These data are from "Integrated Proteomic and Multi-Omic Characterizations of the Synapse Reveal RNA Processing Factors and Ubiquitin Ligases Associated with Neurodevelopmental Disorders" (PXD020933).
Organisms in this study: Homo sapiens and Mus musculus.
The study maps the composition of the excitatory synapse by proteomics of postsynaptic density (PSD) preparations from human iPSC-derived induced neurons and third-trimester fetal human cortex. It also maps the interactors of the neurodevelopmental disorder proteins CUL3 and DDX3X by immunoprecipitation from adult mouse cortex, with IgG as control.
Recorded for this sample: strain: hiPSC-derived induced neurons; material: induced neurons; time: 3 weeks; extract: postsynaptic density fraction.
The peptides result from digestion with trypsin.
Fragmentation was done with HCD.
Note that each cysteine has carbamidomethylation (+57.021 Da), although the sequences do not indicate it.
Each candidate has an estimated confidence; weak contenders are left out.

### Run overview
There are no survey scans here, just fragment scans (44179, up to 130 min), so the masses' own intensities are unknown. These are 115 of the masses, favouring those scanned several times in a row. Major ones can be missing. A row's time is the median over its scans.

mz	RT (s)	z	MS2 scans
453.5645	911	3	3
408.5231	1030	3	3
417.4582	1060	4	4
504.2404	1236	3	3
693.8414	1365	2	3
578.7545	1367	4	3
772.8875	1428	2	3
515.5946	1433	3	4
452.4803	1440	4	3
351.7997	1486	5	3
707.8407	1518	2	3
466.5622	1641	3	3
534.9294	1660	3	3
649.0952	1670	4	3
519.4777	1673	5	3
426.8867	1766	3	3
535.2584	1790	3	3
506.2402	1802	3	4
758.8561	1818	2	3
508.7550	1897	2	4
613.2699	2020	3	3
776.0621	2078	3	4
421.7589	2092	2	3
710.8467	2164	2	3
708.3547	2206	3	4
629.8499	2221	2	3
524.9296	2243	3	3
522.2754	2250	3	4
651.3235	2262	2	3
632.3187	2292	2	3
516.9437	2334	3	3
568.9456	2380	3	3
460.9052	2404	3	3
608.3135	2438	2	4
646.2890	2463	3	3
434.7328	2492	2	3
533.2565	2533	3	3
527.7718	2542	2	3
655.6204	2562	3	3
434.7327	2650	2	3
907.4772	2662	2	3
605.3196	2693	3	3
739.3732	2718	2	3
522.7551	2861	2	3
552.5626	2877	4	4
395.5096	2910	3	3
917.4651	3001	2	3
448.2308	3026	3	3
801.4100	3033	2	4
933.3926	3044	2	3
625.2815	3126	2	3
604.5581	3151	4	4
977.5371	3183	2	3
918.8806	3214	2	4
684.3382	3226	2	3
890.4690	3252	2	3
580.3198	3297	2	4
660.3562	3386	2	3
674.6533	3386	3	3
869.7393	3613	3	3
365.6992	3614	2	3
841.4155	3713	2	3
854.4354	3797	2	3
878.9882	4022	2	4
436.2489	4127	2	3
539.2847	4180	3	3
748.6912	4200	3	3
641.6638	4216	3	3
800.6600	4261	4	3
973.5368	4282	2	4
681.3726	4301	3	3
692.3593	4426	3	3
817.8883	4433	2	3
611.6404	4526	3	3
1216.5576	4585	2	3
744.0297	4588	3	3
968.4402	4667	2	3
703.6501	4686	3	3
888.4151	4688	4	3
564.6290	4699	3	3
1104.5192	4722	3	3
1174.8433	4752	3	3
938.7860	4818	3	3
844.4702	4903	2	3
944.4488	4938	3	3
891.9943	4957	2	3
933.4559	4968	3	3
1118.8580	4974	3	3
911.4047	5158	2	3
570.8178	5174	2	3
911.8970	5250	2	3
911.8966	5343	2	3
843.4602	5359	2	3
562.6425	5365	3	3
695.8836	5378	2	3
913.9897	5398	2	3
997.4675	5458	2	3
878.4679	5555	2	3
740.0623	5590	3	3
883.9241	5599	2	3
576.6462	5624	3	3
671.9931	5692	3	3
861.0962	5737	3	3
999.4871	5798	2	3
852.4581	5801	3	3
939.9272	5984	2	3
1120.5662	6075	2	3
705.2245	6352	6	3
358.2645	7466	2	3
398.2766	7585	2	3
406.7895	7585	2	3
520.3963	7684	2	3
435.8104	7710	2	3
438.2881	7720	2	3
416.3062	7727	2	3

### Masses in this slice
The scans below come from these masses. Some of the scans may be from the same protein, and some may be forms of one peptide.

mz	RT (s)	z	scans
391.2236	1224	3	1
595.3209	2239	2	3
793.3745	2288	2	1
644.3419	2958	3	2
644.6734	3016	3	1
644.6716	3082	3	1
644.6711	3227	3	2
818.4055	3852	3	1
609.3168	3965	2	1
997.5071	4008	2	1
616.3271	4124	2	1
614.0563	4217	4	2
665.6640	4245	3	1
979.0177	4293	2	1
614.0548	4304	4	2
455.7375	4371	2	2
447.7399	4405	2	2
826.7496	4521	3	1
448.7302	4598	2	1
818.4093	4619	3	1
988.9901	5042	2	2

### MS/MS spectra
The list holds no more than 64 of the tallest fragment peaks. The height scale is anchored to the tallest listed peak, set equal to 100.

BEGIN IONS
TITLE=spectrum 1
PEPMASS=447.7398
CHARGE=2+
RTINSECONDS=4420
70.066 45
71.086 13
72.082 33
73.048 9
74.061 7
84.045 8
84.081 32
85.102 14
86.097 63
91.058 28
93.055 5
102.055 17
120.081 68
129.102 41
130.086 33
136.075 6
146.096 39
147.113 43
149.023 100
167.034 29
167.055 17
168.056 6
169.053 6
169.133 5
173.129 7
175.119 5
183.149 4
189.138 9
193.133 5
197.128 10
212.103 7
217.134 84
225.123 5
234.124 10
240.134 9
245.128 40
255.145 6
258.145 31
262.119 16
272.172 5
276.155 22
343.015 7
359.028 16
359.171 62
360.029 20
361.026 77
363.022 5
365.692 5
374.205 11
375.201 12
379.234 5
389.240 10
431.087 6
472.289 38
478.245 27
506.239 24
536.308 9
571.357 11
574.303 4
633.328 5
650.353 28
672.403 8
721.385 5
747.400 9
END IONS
Sequence: (+26.02)-FANFIEK, 90%
Explained peaks:
E-H2O immonium: 84.045
K-NH3 immonium: 84.081
L/I immonium: 86.097
E immonium: 102.055
F immonium: 120.081
y1-H2O: 129.102
y1-NH3: 130.086
a1: 146.096
y1: 147.113
a2: 217.134
int NF-CO: 234.124
b2: 245.128
y2-H2O: 258.145
int NF: 262.119
y2: 276.155
b3: 359.171
int NFI: 375.201
y3: 389.240
a4: 478.245
b4: 506.239
y4: 536.308
y5-NH3: 633.328
y5: 650.353
y6: 721.385

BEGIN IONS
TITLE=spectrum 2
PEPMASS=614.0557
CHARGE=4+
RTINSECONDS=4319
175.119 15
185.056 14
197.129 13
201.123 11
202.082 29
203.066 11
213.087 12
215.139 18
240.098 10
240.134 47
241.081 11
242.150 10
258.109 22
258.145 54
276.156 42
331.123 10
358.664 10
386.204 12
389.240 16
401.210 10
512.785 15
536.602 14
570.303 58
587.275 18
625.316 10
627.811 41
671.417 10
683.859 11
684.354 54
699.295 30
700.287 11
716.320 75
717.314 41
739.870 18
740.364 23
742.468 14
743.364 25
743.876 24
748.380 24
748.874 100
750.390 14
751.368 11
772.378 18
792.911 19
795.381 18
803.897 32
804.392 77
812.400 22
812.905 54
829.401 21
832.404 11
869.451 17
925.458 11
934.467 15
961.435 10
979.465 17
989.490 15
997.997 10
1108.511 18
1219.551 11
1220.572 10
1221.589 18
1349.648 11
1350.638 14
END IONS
Sequence: SNEKQELQELN(+0.98)DRFANFIEK, 98%
Explained peaks:
b2-NH3: 185.056
b2: 202.082
int QE-H2O: 240.098
int LQ: 242.150
int QE: 258.109
y2-H2O: 258.145
y2: 276.156
b3: 331.123
b6(2+): 358.664
int EKQ: 386.204
y3: 389.240
y8(2+): 512.785
y9(2+): 570.303
b5: 587.275
y10(2+): 627.811
y11(2+): 684.354
b6-NH3: 699.295
b6: 716.320
y12-H2O(2+): 739.870
y12-NH3(2+): 740.364
y12(2+): 748.874
y18(3+): 751.368
y13-H2O(2+): 803.897
y13-NH3(2+): 804.392
y13(2+): 812.905
b7: 829.401
y14(2+): 869.451
y15-NH3(2+): 925.458
y16-NH3(2+): 989.490
y16(2+): 997.997

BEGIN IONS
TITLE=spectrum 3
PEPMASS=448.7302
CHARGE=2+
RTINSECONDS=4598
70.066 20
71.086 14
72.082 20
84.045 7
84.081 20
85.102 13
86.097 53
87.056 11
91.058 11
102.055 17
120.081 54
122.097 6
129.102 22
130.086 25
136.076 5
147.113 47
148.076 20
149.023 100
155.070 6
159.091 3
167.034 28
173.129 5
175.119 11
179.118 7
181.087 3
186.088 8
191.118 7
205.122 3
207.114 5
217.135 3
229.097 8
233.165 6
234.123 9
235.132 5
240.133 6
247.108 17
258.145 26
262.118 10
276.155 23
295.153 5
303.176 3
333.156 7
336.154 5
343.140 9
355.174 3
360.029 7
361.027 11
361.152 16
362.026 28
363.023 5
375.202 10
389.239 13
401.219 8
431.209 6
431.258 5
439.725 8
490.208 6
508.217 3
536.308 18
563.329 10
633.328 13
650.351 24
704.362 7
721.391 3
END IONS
Against scan 1, the neutral mass is about 1.98 Da heavier. Shared peaks include scan 1's y1, y2, y3, y4, y5 and y6. Shifted by that mass: scan 1's b2 to 247.108, b3 to 361.152, b4 to 508.217.
Sequence: (+27.99)-FANFIEK, 85%
Explained peaks:
E-H2O immonium: 84.045
K-NH3 immonium: 84.081
L/I immonium: 86.097
N immonium: 87.056
E immonium: 102.055
F immonium: 120.081
y1-H2O: 129.102
y1-NH3: 130.086
y1: 147.113
a1: 148.076
int AN: 186.088
b2-H2O: 229.097
int NF-CO: 234.123
b2: 247.108
y2-H2O: 258.145
int NF: 262.118
y2: 276.155
a3: 333.156
b3-H2O: 343.140
b3: 361.152
int NFI: 375.202
y3: 389.239
precursor-H2O(2+): 439.725
b4-H2O: 490.208
b4: 508.217
y4: 536.308
y5-NH3: 633.328
y5: 650.351
y6-NH3: 704.362
y6: 721.391

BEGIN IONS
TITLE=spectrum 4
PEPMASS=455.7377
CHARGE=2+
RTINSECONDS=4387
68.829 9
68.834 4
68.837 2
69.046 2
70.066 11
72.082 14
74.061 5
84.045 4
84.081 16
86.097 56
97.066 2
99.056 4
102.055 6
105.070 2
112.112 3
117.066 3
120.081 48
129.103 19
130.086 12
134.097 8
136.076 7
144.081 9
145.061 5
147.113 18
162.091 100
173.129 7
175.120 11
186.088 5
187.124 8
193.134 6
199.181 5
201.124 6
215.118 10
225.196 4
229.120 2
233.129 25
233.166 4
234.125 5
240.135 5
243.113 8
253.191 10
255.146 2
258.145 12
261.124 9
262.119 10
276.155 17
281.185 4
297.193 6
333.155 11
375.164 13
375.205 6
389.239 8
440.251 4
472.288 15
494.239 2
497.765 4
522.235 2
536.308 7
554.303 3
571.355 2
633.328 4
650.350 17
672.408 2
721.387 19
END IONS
Relative to scan 3, the neutral mass is about 14.01 Da heavier. Recurring here: scan 3's y1, y2, y3, y4, y5 and y6. Shifted by that mass: scan 3's b2 to 261.124, b3 to 375.164, b4 to 522.235.
Sequence: (+42.01)-FANFIEK, 90%
Explained peaks:
E-H2O immonium: 84.045
K-NH3 immonium: 84.081
L/I immonium: 86.097
E immonium: 102.055
F immonium: 120.081
y1-H2O: 129.103
y1-NH3: 130.086
y1: 147.113
a1: 162.091
int AN: 186.088
a2: 233.129
int NF-CO: 234.125
b2-H2O: 243.113
y2-H2O: 258.145
b2: 261.124
int NF: 262.119
y2: 276.155
int ANF: 333.155
b3: 375.164
int NFI: 375.205
y3: 389.239
a4: 494.239
b4: 522.235
y4: 536.308
y5-NH3: 633.328
y5: 650.350
y6: 721.387

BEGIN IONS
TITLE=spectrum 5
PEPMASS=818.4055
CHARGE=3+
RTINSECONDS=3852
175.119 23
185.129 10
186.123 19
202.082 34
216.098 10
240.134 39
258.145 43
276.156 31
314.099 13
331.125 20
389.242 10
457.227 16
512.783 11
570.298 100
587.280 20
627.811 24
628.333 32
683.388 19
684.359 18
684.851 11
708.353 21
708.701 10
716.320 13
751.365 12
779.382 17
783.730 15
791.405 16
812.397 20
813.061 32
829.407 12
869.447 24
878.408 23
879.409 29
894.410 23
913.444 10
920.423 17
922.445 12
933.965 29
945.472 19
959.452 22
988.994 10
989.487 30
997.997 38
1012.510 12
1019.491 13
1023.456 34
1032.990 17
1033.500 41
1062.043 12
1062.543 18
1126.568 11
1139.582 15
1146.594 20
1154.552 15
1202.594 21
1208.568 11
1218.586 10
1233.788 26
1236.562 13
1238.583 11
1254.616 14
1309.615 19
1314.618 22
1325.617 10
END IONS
Same neutral mass as scan 2, at another charge, but 8 min earlier. The peaks in common include that scan's y2, y3, y8(2+), y9(2+), y10(2+), y11(2+), y14(2+) and y16(2+).
Sequence: SNEKQELQELN(+0.98)DRFANFIEK, 99%
Explained peaks:
b2: 202.082
y2-H2O: 258.145
y2: 276.156
b3-NH3: 314.099
b3: 331.125
y3: 389.242
y8(2+): 512.783
y9(2+): 570.298
b5: 587.280
y10(2+): 627.811
y11(2+): 684.359
b6: 716.320
precursor-H2O(3+): 812.397
b7: 829.407
y14(2+): 869.447
y15(2+): 933.965
b16(2+): 959.452
y16-H2O(2+): 988.994
y16-NH3(2+): 989.487
y16(2+): 997.997
b17(2+): 1032.990
b17(2+) isotope: 1033.500
y17(2+): 1062.043
y17(2+) isotope: 1062.543
y18(2+): 1126.568
y9: 1139.582
y10: 1254.616
b11: 1314.618

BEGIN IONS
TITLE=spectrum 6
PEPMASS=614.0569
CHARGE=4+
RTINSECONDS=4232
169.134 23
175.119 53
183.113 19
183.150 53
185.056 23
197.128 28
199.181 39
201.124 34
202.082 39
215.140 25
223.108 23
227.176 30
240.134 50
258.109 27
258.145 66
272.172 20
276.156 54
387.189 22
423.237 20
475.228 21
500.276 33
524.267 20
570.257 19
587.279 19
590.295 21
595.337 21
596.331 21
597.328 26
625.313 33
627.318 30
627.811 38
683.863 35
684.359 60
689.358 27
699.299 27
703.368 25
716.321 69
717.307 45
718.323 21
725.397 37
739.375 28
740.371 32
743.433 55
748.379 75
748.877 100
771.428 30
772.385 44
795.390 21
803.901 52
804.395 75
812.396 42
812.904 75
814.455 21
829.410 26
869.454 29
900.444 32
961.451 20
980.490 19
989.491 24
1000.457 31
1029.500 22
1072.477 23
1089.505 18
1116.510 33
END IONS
Sequence: SNEKQELQELN(+0.98)DRFANFIEK, 40%; or SNEKQELQELNDRFAN(+0.98)FIEK, 25%; or SNEKQELQ(+0.98)ELNDRFANFIEK, 15%
Explained peaks (first sequence):
b2-NH3: 185.056
b2: 202.082
y2-H2O: 258.145
y2: 276.156
b5-NH3: 570.257
b5: 587.279
y10(2+): 627.811
y11(2+): 684.359
b6-NH3: 699.299
y6-H2O: 703.368
b6: 716.321
y12-NH3(2+): 740.371
y12(2+): 748.877
y13-H2O(2+): 803.901
y13-NH3(2+): 804.395
y13(2+): 812.904
b7: 829.410
y14(2+): 869.454
y16-NH3(2+): 989.491

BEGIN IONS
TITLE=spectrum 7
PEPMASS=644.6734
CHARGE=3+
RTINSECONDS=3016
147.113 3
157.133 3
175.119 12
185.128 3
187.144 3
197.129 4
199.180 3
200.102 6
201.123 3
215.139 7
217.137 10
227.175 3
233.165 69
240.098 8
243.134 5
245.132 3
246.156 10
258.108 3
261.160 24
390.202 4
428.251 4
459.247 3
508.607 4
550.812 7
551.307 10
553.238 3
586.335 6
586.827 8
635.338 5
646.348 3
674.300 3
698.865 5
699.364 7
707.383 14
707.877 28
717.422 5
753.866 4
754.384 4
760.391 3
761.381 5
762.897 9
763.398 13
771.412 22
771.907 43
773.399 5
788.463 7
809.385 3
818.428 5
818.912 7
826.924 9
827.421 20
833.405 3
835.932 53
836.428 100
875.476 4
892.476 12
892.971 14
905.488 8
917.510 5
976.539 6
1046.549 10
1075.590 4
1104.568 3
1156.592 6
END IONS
Sequence: FLEQQNAALRGELSQ(+0.98)AR, 85%
Explained peaks:
int AL-CO: 157.133
y1: 175.119
int AL: 185.128
int LS: 201.123
int LE-CO: 215.139
a2: 233.165
int EQ-H2O: 240.098
int LE: 243.134
y2: 246.156
int EQ: 258.108
b2: 261.160
b3: 390.202
y8(2+): 459.247
y10(2+): 551.307
y11(2+): 586.827
y12-NH3(2+): 635.338
y13-H2O(2+): 698.865
y13-NH3(2+): 699.364
y13(2+): 707.877
y7: 761.381
y14-H2O(2+): 762.897
y14-NH3(2+): 763.398
y14(2+): 771.907
y15-H2O(2+): 827.421
y15(2+): 836.428
y16(2+): 892.971

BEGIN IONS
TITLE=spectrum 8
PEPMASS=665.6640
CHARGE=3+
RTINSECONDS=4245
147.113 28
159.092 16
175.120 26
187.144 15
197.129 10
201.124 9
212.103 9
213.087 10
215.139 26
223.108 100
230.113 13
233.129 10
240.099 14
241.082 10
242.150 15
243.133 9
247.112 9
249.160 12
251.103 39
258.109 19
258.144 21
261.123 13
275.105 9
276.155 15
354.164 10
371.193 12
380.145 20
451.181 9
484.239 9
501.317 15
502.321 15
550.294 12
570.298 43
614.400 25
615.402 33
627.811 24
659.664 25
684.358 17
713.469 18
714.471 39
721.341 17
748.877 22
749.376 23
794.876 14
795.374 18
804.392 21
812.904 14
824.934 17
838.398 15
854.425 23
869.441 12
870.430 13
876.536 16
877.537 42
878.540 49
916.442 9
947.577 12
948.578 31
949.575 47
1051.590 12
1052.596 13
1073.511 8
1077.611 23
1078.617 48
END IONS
Relative to scan 2, this peptide measures about 458.22 Da lighter. The peaks in common include scan 2's y2, y9(2+), y10(2+), y11(2+), y12(2+), y13(2+) and y14(2+).
Sequence: QELQELN(+0.98)DRFANFIEK, 80%; or QELQELNDRFAN(+0.98)FIEK, 15%
Explained peaks (first sequence):
y1: 147.113
a2: 230.113
b2-H2O: 240.099
b2-NH3: 241.082
b2: 258.109
y2-H2O: 258.144
y2: 276.155
b3-NH3: 354.164
b3: 371.193
y9(2+): 570.298
y10(2+): 627.811
precursor-H2O(3+): 659.664
y11(2+): 684.358
b12-H2O(2+): 721.341
y12(2+): 748.877
y12(2+) isotope: 749.376
b13-H2O(2+): 794.876
b13-NH3(2+): 795.374
y13-NH3(2+): 804.392
y13(2+): 812.904
b7-H2O: 838.398
y14(2+): 869.441

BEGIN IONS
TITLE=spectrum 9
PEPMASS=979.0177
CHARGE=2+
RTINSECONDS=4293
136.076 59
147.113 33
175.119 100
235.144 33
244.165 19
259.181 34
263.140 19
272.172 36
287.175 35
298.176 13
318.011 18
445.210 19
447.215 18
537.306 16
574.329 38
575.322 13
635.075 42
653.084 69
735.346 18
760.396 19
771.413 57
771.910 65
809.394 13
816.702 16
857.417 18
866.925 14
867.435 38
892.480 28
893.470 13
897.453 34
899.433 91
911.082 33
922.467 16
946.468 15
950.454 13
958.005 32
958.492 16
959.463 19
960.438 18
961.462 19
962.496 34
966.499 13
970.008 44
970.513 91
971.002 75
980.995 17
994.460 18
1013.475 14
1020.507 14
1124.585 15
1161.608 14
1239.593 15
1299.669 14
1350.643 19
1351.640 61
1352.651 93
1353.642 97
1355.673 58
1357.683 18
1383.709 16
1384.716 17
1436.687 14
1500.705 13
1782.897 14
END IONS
Sequence: (+26.02)-FLEQQNAALRGELSQAR, 25%
Explained peaks:
y1: 175.119
a2: 259.181
b2: 287.175
y5: 574.329
y7: 760.396
y14(2+): 771.413
y14(2+) isotope: 771.910
b7: 857.417
y16(2+): 892.480
precursor-H2O(2+): 970.008
precursor-NH3(2+): 970.513
b12: 1383.709
b12 isotope: 1384.716
b16: 1782.897

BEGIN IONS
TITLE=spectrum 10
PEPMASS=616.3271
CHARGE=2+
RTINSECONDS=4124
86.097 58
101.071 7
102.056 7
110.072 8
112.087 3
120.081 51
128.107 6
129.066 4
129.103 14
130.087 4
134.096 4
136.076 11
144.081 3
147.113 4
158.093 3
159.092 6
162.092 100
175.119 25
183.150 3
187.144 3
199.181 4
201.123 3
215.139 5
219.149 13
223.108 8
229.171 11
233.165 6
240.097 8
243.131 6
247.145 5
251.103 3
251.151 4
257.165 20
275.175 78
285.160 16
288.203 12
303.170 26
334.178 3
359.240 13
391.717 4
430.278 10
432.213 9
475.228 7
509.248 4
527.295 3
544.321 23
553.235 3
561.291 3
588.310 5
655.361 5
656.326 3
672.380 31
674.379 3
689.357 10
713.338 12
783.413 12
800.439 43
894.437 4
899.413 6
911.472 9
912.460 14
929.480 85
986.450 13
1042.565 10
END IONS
Sequence: (+42.01)-FLEQQNAALR, 85%
Explained peaks:
L/I immonium: 86.097
Q immonium: 101.071
E immonium: 102.056
R-NH3 immonium: 112.087
F immonium: 120.081
y1-NH3: 158.093
a1: 162.092
y1: 175.119
a2: 275.175
b2-H2O: 285.160
y2: 288.203
b2: 303.170
y3: 359.240
y4: 430.278
b3: 432.213
y5-NH3: 527.295
y5: 544.321
y6: 672.380
y7-NH3: 783.413
y7: 800.439
y8-H2O: 911.472
y8-NH3: 912.460
y8: 929.480
y9: 1042.565

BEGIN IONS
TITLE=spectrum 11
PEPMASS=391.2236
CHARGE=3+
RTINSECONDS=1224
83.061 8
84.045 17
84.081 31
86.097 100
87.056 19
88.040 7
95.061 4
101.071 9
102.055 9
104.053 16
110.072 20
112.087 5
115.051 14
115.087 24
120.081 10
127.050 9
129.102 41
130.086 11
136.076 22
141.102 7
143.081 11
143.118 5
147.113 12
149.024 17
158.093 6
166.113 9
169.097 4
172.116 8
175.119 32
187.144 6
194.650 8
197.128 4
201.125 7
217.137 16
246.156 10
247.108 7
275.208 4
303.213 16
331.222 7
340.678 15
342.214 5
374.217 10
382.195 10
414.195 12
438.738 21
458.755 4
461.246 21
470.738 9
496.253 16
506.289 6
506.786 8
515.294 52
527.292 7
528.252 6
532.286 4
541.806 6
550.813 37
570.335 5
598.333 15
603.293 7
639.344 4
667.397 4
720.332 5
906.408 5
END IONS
Sequence: AALRGELSQAR, 99%
Explained peaks:
E-H2O immonium: 84.045
L/I immonium: 86.097
Q immonium: 101.071
E immonium: 102.055
R-NH3 immonium: 112.087
a2: 115.087
b2: 143.081
y1-NH3: 158.093
y1: 175.119
y2: 246.156
y3: 374.217
y8(2+): 458.755
y4: 461.246
y9-H2O(2+): 506.289
y9-NH3(2+): 506.786
y9(2+): 515.294
y10-H2O(2+): 541.806
y10(2+): 550.813
a6: 570.335
b6: 598.333

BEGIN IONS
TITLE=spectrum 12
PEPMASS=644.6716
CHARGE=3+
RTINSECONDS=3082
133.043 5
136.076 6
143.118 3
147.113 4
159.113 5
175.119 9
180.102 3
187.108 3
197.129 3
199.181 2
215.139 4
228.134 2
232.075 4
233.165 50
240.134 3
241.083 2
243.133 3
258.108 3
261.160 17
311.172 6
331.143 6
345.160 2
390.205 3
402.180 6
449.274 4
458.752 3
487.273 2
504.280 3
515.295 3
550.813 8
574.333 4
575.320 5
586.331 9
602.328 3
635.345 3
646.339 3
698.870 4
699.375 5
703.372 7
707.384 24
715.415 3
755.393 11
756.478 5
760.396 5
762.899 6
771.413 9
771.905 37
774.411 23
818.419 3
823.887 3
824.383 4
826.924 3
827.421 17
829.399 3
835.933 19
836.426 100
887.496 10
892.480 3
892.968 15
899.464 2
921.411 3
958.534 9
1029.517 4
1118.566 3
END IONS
The same precursor as scan 7. A modification may sit on another residue here, which would move the fragments between the two sites. Shared peaks include scan 7's b2, b3, y1, y14(2+), y15(2+) and y16(2+).
Sequence: FLEQ(+0.98)QNAALRGELSQAR, 90%; or FLEQQN(+0.98)AALRGELSQAR, 5%
Explained peaks (first sequence):
y1: 175.119
int LE-CO: 215.139
a2: 233.165
int LE: 243.133
int Q(+0.98)Q: 258.108
b2: 261.160
b3: 390.205
y8(2+): 458.752
y9(2+): 515.295
y10(2+): 550.813
y5: 574.333
y11(2+): 586.331
y13-NH3(2+): 698.870
y13-NH3(2+) isotope: 699.375
y6: 703.372
y13(2+): 707.384
y7: 760.396
y14-H2O(2+): 762.899
y14(2+): 771.905
y15-H2O(2+): 827.421
y15(2+): 836.426
y16(2+): 892.968
y8-NH3: 899.464

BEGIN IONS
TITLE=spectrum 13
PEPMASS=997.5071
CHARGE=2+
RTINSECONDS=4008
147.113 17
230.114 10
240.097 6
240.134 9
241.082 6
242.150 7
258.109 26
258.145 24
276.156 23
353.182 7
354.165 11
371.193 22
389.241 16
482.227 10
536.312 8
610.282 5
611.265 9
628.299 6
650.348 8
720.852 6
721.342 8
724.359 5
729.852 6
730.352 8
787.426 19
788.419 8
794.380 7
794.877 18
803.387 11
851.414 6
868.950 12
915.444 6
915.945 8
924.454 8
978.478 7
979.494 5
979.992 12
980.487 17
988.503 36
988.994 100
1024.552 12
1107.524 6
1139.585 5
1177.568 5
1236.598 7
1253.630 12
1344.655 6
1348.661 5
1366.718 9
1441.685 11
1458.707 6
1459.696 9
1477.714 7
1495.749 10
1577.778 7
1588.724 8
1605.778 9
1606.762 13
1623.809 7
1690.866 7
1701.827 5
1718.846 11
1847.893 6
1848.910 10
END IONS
Against scan 5, this peptide measures about 459.20 Da lighter. Recurring here: that scan's y2, y3 and y9. Shifted by that mass, divided by the ion's charge: that scan's b16(2+) to 729.852 (b12(2+) here), b17(2+) to 803.387 (b13(2+) here).
Sequence: QELQELNDRFANFIEK, 99%
Explained peaks:
y1: 147.113
a2: 230.114
b2-H2O: 240.097
b2-NH3: 241.082
int LQ: 242.150
b2: 258.109
y2-H2O: 258.145
y2: 276.156
b3-H2O: 353.182
b3-NH3: 354.165
b3: 371.193
y3: 389.241
b4-NH3: 482.227
y4: 536.312
b5-H2O: 610.282
b5-NH3: 611.265
b5: 628.299
y5: 650.348
b12-H2O(2+): 720.852
b12-NH3(2+): 721.342
b6-NH3: 724.359
b12(2+): 729.852
b12(2+) isotope: 730.352
b13-H2O(2+): 794.380
b13-NH3(2+): 794.877
b13(2+): 803.387
y14(2+): 868.950
b15-H2O(2+): 915.444
b15-NH3(2+): 915.945
b15(2+): 924.454
precursor-H2O(2+): 988.503
precursor-NH3(2+): 988.994
y8: 1024.552
y9: 1139.585
y10-NH3: 1236.598
y10: 1253.630
b11: 1344.655
y11: 1366.718
b12-NH3: 1441.685
b12: 1458.707
y12: 1495.749
a13: 1577.778
b13-NH3: 1588.724
b13: 1605.778
y13-NH3: 1606.762
y13: 1623.809
a14: 1690.866
b14-NH3: 1701.827
b14: 1718.846
b15: 1847.893
y15-NH3: 1848.910

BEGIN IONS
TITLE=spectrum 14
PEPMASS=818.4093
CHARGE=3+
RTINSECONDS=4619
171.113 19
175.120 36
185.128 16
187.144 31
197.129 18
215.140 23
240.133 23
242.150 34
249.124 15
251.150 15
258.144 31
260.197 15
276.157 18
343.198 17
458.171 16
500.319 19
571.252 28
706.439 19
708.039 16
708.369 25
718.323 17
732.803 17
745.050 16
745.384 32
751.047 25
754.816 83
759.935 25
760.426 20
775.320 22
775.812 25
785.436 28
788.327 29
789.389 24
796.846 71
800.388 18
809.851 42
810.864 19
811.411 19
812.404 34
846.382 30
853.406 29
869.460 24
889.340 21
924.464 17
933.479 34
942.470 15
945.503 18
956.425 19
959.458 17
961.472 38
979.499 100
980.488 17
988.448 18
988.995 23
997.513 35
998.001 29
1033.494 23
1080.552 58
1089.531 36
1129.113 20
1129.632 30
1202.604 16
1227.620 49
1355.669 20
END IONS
Sequence: SN(+0.98)EKQELQELNDRFANFIEK, 20%; or SNEKQELQELNDRFANFIEK via the M+1 peak, 5%
Explained peaks (first sequence):
y2-H2O: 258.144
y2: 276.157
y17(3+): 708.039
y17(3+) isotope: 708.369
y13(2+): 812.404
y15-H2O(2+): 924.464
y15(2+): 933.479
b16(2+): 959.458
y16-NH3(2+): 988.995
y16(2+): 997.513
b18(2+): 1089.531

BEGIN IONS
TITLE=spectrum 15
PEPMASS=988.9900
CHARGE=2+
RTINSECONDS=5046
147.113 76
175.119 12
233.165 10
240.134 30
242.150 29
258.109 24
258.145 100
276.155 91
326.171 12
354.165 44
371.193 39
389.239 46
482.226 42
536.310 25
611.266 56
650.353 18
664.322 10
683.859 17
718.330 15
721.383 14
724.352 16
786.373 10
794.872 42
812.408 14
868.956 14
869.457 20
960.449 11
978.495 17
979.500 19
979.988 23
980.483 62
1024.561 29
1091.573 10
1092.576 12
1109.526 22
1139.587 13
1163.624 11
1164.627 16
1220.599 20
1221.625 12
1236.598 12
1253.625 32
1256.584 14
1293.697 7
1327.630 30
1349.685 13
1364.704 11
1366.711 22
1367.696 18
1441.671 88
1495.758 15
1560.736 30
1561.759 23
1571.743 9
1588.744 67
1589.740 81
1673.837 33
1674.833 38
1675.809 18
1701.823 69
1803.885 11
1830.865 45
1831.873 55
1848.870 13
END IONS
Against scan 13, this peptide measures about 17.03 Da lighter. Shared peaks include scan 13's y4, y5, y8, y9, y10, y11, y12 and y14(2+). Moved by the same mass: scan 13's b3 to 354.165, b5 to 611.266, b11 to 1327.630, b12 to 1441.671, b13 to 1588.744.
Sequence: (-17.03)-QELQELNDRFANFIEK, 99%
Explained peaks:
y1: 147.113
int LQ: 242.150
int QE: 258.109
y2-H2O: 258.145
y2: 276.155
a3: 326.171
b3: 354.165
int ELQ: 371.193
y3: 389.239
b4: 482.226
y4: 536.310
b5: 611.266
y5: 650.353
b11(2+): 664.322
y11(2+): 683.859
y6: 721.383
b6: 724.352
b13(2+): 794.872
y13(2+): 812.408
y14(2+): 868.956
y14(2+) isotope: 869.457
precursor-H2O(2+): 979.988
precursor-NH3(2+): 980.483
y8: 1024.561
b9: 1109.526
y9: 1139.587
y10-NH3: 1236.598
y10: 1253.625
b10: 1256.584
b11: 1327.630
y11-NH3: 1349.685
y11: 1366.711
b12: 1441.671
y12: 1495.758
a13: 1560.736
b13: 1588.744
b13 isotope: 1589.740
a14: 1673.837
a14 isotope: 1674.833
b14: 1701.823
b15: 1830.865
b15 isotope: 1831.873

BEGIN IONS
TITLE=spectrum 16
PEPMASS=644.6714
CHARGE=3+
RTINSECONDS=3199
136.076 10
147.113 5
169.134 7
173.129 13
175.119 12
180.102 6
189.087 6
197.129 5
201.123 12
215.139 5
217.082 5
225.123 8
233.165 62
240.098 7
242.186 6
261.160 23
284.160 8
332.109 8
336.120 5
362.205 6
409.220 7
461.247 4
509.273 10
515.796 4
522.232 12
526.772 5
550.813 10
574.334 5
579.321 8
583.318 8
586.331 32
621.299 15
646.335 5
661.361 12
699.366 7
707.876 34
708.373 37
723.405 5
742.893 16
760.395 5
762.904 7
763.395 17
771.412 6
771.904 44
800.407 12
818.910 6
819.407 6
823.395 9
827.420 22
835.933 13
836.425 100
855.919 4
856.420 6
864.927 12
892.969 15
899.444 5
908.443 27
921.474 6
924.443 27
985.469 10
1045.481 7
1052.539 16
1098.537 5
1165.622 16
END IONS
The same precursor as scan 12, but 2 min later. A modification may sit on another residue here, which would move the fragments between the two sites. Shared peaks include scan 12's y1, y5, y7, y10(2+), y11(2+), y14(2+), y15(2+) and y16(2+).
Sequence: FLEQQN(+0.98)AALRGELSQAR, 80%; or FLEQQ(+0.98)NAALRGELSQAR, 15%
Explained peaks (first sequence):
int LS-CO: 173.129
y1: 175.119
int LS: 201.123
a2: 233.165
b2: 261.160
a3: 362.205
y4: 461.247
y10(2+): 550.813
y5: 574.334
y11(2+): 586.331
y13-NH3(2+): 699.366
y13(2+): 707.876
y13(2+) isotope: 708.373
y7: 760.395
y14-H2O(2+): 762.904
y14-NH3(2+): 763.395
y14(2+): 771.904
y15-H2O(2+): 827.420
y15(2+): 836.425
y16(2+): 892.969

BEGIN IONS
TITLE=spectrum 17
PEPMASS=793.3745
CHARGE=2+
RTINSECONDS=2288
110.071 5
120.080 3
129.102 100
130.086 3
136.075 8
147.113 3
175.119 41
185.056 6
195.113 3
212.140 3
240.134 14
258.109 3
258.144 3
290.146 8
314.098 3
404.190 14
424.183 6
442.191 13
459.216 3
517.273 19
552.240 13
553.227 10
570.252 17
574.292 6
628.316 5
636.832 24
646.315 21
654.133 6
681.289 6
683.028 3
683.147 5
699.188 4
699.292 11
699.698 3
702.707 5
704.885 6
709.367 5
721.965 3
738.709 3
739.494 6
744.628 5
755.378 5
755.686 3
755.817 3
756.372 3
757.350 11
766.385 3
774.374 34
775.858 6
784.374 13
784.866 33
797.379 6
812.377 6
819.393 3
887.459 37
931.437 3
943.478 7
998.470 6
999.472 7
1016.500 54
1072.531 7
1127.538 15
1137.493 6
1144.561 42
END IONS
Sequence: SN(-17.03)EKQELQELNDR, 70%
Explained peaks:
y1: 175.119
b2: 185.056
int EK-H2O: 240.134
int QE: 258.109
int EK: 258.144
y2: 290.146
b3: 314.098
y3: 404.190
b4-H2O: 424.183
b4: 442.191
y4: 517.273
b5-H2O: 552.240
b5-NH3: 553.227
b5: 570.252
y10(2+): 636.832
y5: 646.315
b6-H2O: 681.289
b6: 699.292
y6-NH3: 757.350
y6: 774.374
precursor-H2O(2+): 784.374
precursor-NH3(2+): 784.866
b7: 812.377
y7: 887.459
y8-NH3: 999.472
y8: 1016.500
y9-NH3: 1127.538
y9: 1144.561

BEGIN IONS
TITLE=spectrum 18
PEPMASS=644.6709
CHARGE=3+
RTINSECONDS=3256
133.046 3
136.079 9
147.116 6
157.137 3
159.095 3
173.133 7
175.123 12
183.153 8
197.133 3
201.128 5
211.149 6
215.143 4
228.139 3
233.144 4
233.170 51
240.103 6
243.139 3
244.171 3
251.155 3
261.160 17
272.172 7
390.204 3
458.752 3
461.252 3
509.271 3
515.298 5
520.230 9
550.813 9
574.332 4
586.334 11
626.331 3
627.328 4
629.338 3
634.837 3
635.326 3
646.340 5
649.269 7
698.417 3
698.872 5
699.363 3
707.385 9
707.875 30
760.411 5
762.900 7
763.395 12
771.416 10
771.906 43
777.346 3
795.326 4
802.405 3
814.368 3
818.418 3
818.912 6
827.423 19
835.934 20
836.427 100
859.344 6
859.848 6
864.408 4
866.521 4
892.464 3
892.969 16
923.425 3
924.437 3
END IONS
The same precursor as scan 12, but 3 min later. A modification may sit on another residue here, which would move the fragments between the two sites. Recurring here: that scan's y5, y8(2+), y9(2+), y10(2+), y11(2+), y14(2+), y15(2+) and y16(2+).
Sequence: FLEQQN(+0.98)AALRGELSQAR, 70%; or FLEQQ(+0.98)NAALRGELSQAR, 15%; or FLEQ(+0.98)QNAALRGELSQAR, 10%
Explained peaks (first sequence):
b2: 261.160
b3: 390.204
y8(2+): 458.752
y4: 461.252
y9(2+): 515.298
y10(2+): 550.813
y5: 574.332
y11(2+): 586.334
y12-H2O(2+): 634.837
y12-NH3(2+): 635.326
y13-H2O(2+): 698.872
y13-NH3(2+): 699.363
y13(2+): 707.875
y14-H2O(2+): 762.900
y14-NH3(2+): 763.395
y14(2+): 771.906
b7-H2O: 814.368
y15-H2O(2+): 827.423
y15(2+): 836.427
y16(2+): 892.969

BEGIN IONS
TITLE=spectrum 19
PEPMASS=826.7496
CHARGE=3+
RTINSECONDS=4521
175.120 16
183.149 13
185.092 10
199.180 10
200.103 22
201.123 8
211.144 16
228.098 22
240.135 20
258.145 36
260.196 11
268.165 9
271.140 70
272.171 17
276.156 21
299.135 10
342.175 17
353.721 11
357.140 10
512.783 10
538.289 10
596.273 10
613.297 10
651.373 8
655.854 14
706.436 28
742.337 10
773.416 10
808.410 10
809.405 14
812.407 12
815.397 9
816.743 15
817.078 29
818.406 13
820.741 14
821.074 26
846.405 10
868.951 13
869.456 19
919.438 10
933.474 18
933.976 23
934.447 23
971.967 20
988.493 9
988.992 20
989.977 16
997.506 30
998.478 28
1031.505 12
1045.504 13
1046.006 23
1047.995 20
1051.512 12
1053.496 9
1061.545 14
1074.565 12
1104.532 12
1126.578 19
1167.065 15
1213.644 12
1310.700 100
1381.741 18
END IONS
Relative to scan 5, this peptide measures about 25.03 Da heavier. Recurring here: that scan's y2 and y8(2+). Moved by the same mass, divided by the ion's charge: scan 5's b16(2+) to 971.967, b17(2+) to 1045.504.
Sequence: (+26.02)-SNEKQELQELNDRFANFIEK, 85%
Explained peaks:
a2: 200.103
b2: 228.098
y2-H2O: 258.145
y2: 276.156
b3: 357.140
y8(2+): 512.783
b5-NH3: 596.273
b5: 613.297
b6: 742.337
y13(2+): 812.407
precursor-H2O(3+): 820.741
precursor-NH3(3+): 821.074
y14(2+): 868.951
y14(2+) isotope: 869.456
y15(2+): 933.474
y15(2+) isotope: 933.976
b16(2+): 971.967
y16-H2O(2+): 988.493
y16-NH3(2+): 988.992
y16(2+): 997.506
b17(2+): 1045.504
b17(2+) isotope: 1046.006
y17(2+): 1061.545

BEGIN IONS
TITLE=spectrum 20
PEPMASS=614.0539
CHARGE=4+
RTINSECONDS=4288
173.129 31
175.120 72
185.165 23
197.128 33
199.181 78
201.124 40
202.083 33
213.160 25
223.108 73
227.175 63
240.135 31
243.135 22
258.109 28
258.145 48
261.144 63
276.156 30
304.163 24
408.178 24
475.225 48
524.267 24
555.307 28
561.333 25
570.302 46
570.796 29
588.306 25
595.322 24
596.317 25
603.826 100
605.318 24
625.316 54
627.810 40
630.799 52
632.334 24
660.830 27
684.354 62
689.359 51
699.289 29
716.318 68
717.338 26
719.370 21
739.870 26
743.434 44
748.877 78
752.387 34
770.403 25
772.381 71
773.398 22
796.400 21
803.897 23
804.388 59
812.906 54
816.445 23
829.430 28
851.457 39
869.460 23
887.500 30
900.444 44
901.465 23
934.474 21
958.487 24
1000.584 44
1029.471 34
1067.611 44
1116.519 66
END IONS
The same precursor as scan 2. The peaks in common include that scan's b2, b6, y2, y9(2+), y10(2+), y11(2+), y12(2+) and y13(2+).
Sequence: SNEKQELQELN(+0.98)DRFANFIEK, 70%; or SNEKQELQELNDRFAN(+0.98)FIEK, 15%
Explained peaks (first sequence):
b2: 202.083
y2-H2O: 258.145
y2: 276.156
y9(2+): 570.302
y10(2+): 627.810
y11(2+): 684.354
b6-NH3: 699.289
b6: 716.318
y12-H2O(2+): 739.870
y12(2+): 748.877
y13-H2O(2+): 803.897
y13-NH3(2+): 804.388
y13(2+): 812.906

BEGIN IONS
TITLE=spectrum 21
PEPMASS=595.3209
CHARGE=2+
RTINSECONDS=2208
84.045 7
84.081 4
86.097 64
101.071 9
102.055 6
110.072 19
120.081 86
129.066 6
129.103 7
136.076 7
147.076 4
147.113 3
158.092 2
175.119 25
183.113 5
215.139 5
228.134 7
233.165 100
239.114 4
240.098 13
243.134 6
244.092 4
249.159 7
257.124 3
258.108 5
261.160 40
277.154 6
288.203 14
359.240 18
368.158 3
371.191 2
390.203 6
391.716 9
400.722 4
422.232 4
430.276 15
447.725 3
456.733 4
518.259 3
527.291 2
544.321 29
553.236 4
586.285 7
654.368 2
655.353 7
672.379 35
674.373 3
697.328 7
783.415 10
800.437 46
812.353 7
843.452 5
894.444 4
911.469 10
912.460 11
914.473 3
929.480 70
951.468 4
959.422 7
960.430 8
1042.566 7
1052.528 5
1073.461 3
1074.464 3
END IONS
Compared with scan 10, this peptide measures about 42.01 Da lighter. The peaks in common include scan 10's y2, y3, y4, y5, y6, y7, y8 and y9. Moved by the same mass: scan 10's b2 to 261.160, b3 to 390.203.
Sequence: FLEQQNAALR, 99%
Explained peaks:
E-H2O immonium: 84.045
L/I immonium: 86.097
Q immonium: 101.071
E immonium: 102.055
F immonium: 120.081
y1-NH3: 158.092
y1: 175.119
int LE-CO: 215.139
a2: 233.165
int EQ-H2O: 240.098
int LE: 243.134
int QQ: 257.124
int EQ: 258.108
b2: 261.160
y2: 288.203
y3: 359.240
int LEQ: 371.191
b3: 390.203
y7(2+): 400.722
y4: 430.276
y8-NH3(2+): 456.733
b4: 518.259
y5-NH3: 527.291
y5: 544.321
y6-NH3: 655.353
y6: 672.379
y7-NH3: 783.415
y7: 800.437
y8-H2O: 911.469
y8-NH3: 912.460
y8: 929.480
y9: 1042.566
Probably co-isolated: INFDSNSAYR (2+), giving b2 228.134, y6 697.328, y7 812.353, y8 959.422, y9 1073.461

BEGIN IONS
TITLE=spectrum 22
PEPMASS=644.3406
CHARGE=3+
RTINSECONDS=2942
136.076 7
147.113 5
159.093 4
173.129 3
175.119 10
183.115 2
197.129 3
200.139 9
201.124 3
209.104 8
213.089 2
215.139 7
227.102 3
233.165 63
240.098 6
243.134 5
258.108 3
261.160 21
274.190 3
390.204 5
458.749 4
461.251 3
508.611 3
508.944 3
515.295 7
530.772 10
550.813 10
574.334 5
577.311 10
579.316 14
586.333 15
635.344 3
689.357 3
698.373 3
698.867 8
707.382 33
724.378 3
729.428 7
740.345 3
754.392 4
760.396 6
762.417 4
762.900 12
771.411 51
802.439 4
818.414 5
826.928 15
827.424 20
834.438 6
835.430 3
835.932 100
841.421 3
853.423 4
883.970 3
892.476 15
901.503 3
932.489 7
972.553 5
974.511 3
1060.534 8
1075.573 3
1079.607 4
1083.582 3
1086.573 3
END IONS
Compared with scan 12, this peptide measures about 0.99 Da lighter. Shared peaks include that scan's y1, y5, y7, y8(2+), y9(2+), y10(2+), y11(2+) and y13(2+). Shifted by that mass, divided by the ion's charge: scan 12's y14(2+) to 771.411, y15(2+) to 835.932, y16(2+) to 892.476.
Sequence: FLEQQNAALRGELSQAR, 99%
Explained peaks:
int LS-CO: 173.129
y1: 175.119
int LS-H2O: 183.115
int LS: 201.124
int LE-CO: 215.139
a2: 233.165
int EQ-H2O: 240.098
int LE: 243.134
int EQ: 258.108
b2: 261.160
b3: 390.204
y8(2+): 458.749
y4: 461.251
y9(2+): 515.295
y10(2+): 550.813
y5: 574.334
b10-H2O(2+): 577.311
y11(2+): 586.333
y13-H2O(2+): 698.373
y13-NH3(2+): 698.867
y13(2+): 707.382
y7: 760.396
y14-NH3(2+): 762.900
y14(2+): 771.411
y15-H2O(2+): 826.928
y15-NH3(2+): 827.424
b15-H2O(2+): 834.438
y15(2+): 835.932
y16-NH3(2+): 883.970
y16(2+): 892.476

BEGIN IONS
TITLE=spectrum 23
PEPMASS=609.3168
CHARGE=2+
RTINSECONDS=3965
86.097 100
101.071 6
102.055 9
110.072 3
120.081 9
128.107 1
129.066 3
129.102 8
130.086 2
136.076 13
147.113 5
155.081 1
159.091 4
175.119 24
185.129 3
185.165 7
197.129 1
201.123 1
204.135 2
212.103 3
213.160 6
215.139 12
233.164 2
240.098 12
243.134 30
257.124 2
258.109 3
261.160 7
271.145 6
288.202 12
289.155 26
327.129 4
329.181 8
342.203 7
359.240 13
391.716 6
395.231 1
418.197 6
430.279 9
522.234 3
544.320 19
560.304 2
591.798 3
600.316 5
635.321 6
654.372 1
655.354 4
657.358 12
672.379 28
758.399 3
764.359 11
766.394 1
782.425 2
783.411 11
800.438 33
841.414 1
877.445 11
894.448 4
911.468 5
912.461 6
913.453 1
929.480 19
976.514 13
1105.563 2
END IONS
Compared with scan 21, this peptide measures about 27.99 Da heavier. Shared peaks include scan 21's y1, y2, y3, y4, y5, y6, y7 and y8. Moved by the same mass: that scan's b2 to 289.155, b3 to 418.197.
Sequence: (+27.99)-FLEQQNAALR, 70%
Explained peaks:
L/I immonium: 86.097
Q immonium: 101.071
E immonium: 102.055
F immonium: 120.081
y1: 175.119
int AL: 185.129
int LE-CO: 215.139
int EQ-H2O: 240.098
int LE: 243.134
int QQ: 257.124
int EQ: 258.109
a2: 261.160
b2-H2O: 271.145
y2: 288.202
b2: 289.155
y3: 359.240
b3: 418.197
y4: 430.279
y5: 544.320
precursor-H2O(2+): 600.316
y6-NH3: 655.354
y6: 672.379
y7-NH3: 783.411
y7: 800.438
y8-H2O: 911.468
y8-NH3: 912.461
y8: 929.480

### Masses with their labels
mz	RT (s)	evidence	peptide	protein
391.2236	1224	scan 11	AALRGELSQAR	PRPH
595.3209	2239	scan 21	FLEQQNAALR	PRPH
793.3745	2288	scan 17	SN(-17.03)EKQELQELNDR (uncertain)	PRPH, if the peptide is right
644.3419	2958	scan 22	FLEQQNAALRGELSQAR	PRPH
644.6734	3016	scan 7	FLEQQNAALRGELSQ(+0.98)AR	PRPH
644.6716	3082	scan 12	FLEQ(+0.98)QNAALRGELSQAR (site uncertain)	PRPH
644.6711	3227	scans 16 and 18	FLEQQN(+0.98)AALRGELSQAR (site uncertain)	PRPH
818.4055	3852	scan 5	SNEKQELQELN(+0.98)DRFANFIEK	PRPH
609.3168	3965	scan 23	(+27.99)-FLEQQNAALR (uncertain)	PRPH, if the peptide is right
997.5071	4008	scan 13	QELQELNDRFANFIEK	PRPH
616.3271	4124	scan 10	(+42.01)-FLEQQNAALR	PRPH
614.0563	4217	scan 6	SNEKQELQELN(+0.98)DRFANFIEK (only a guess)	PRPH, if the peptide is right
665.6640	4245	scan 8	QELQELN(+0.98)DRFANFIEK (site uncertain)	PRPH
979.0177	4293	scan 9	(+26.02)-FLEQQNAALRGELSQAR (only a guess)	PRPH, if the peptide is right
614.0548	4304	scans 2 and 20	SNEKQELQELN(+0.98)DRFANFIEK	PRPH
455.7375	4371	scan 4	(+42.01)-FANFIEK	PRPH
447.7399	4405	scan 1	(+26.02)-FANFIEK	PRPH
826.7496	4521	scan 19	(+26.02)-SNEKQELQELNDRFANFIEK	PRPH
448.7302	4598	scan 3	(+27.99)-FANFIEK	PRPH
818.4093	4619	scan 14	SN(+0.98)EKQELQELNDRFANFIEK (only a guess)	PRPH, if the peptide is right
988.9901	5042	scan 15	(-17.03)-QELQELNDRFANFIEK	PRPH

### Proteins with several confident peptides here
- Scans 1, 2, 3, 4, 5, 7, 8, 10, 11, 12, 13, 15, 16, 18, 19, 20, 21 and 22: 6 peptides of Peripherin (PRPH, P41219). These scans cover residues 95-114 and 117-133 of its 470 residues. Scans 6, 9, 14, 17 and 23 may belong here too.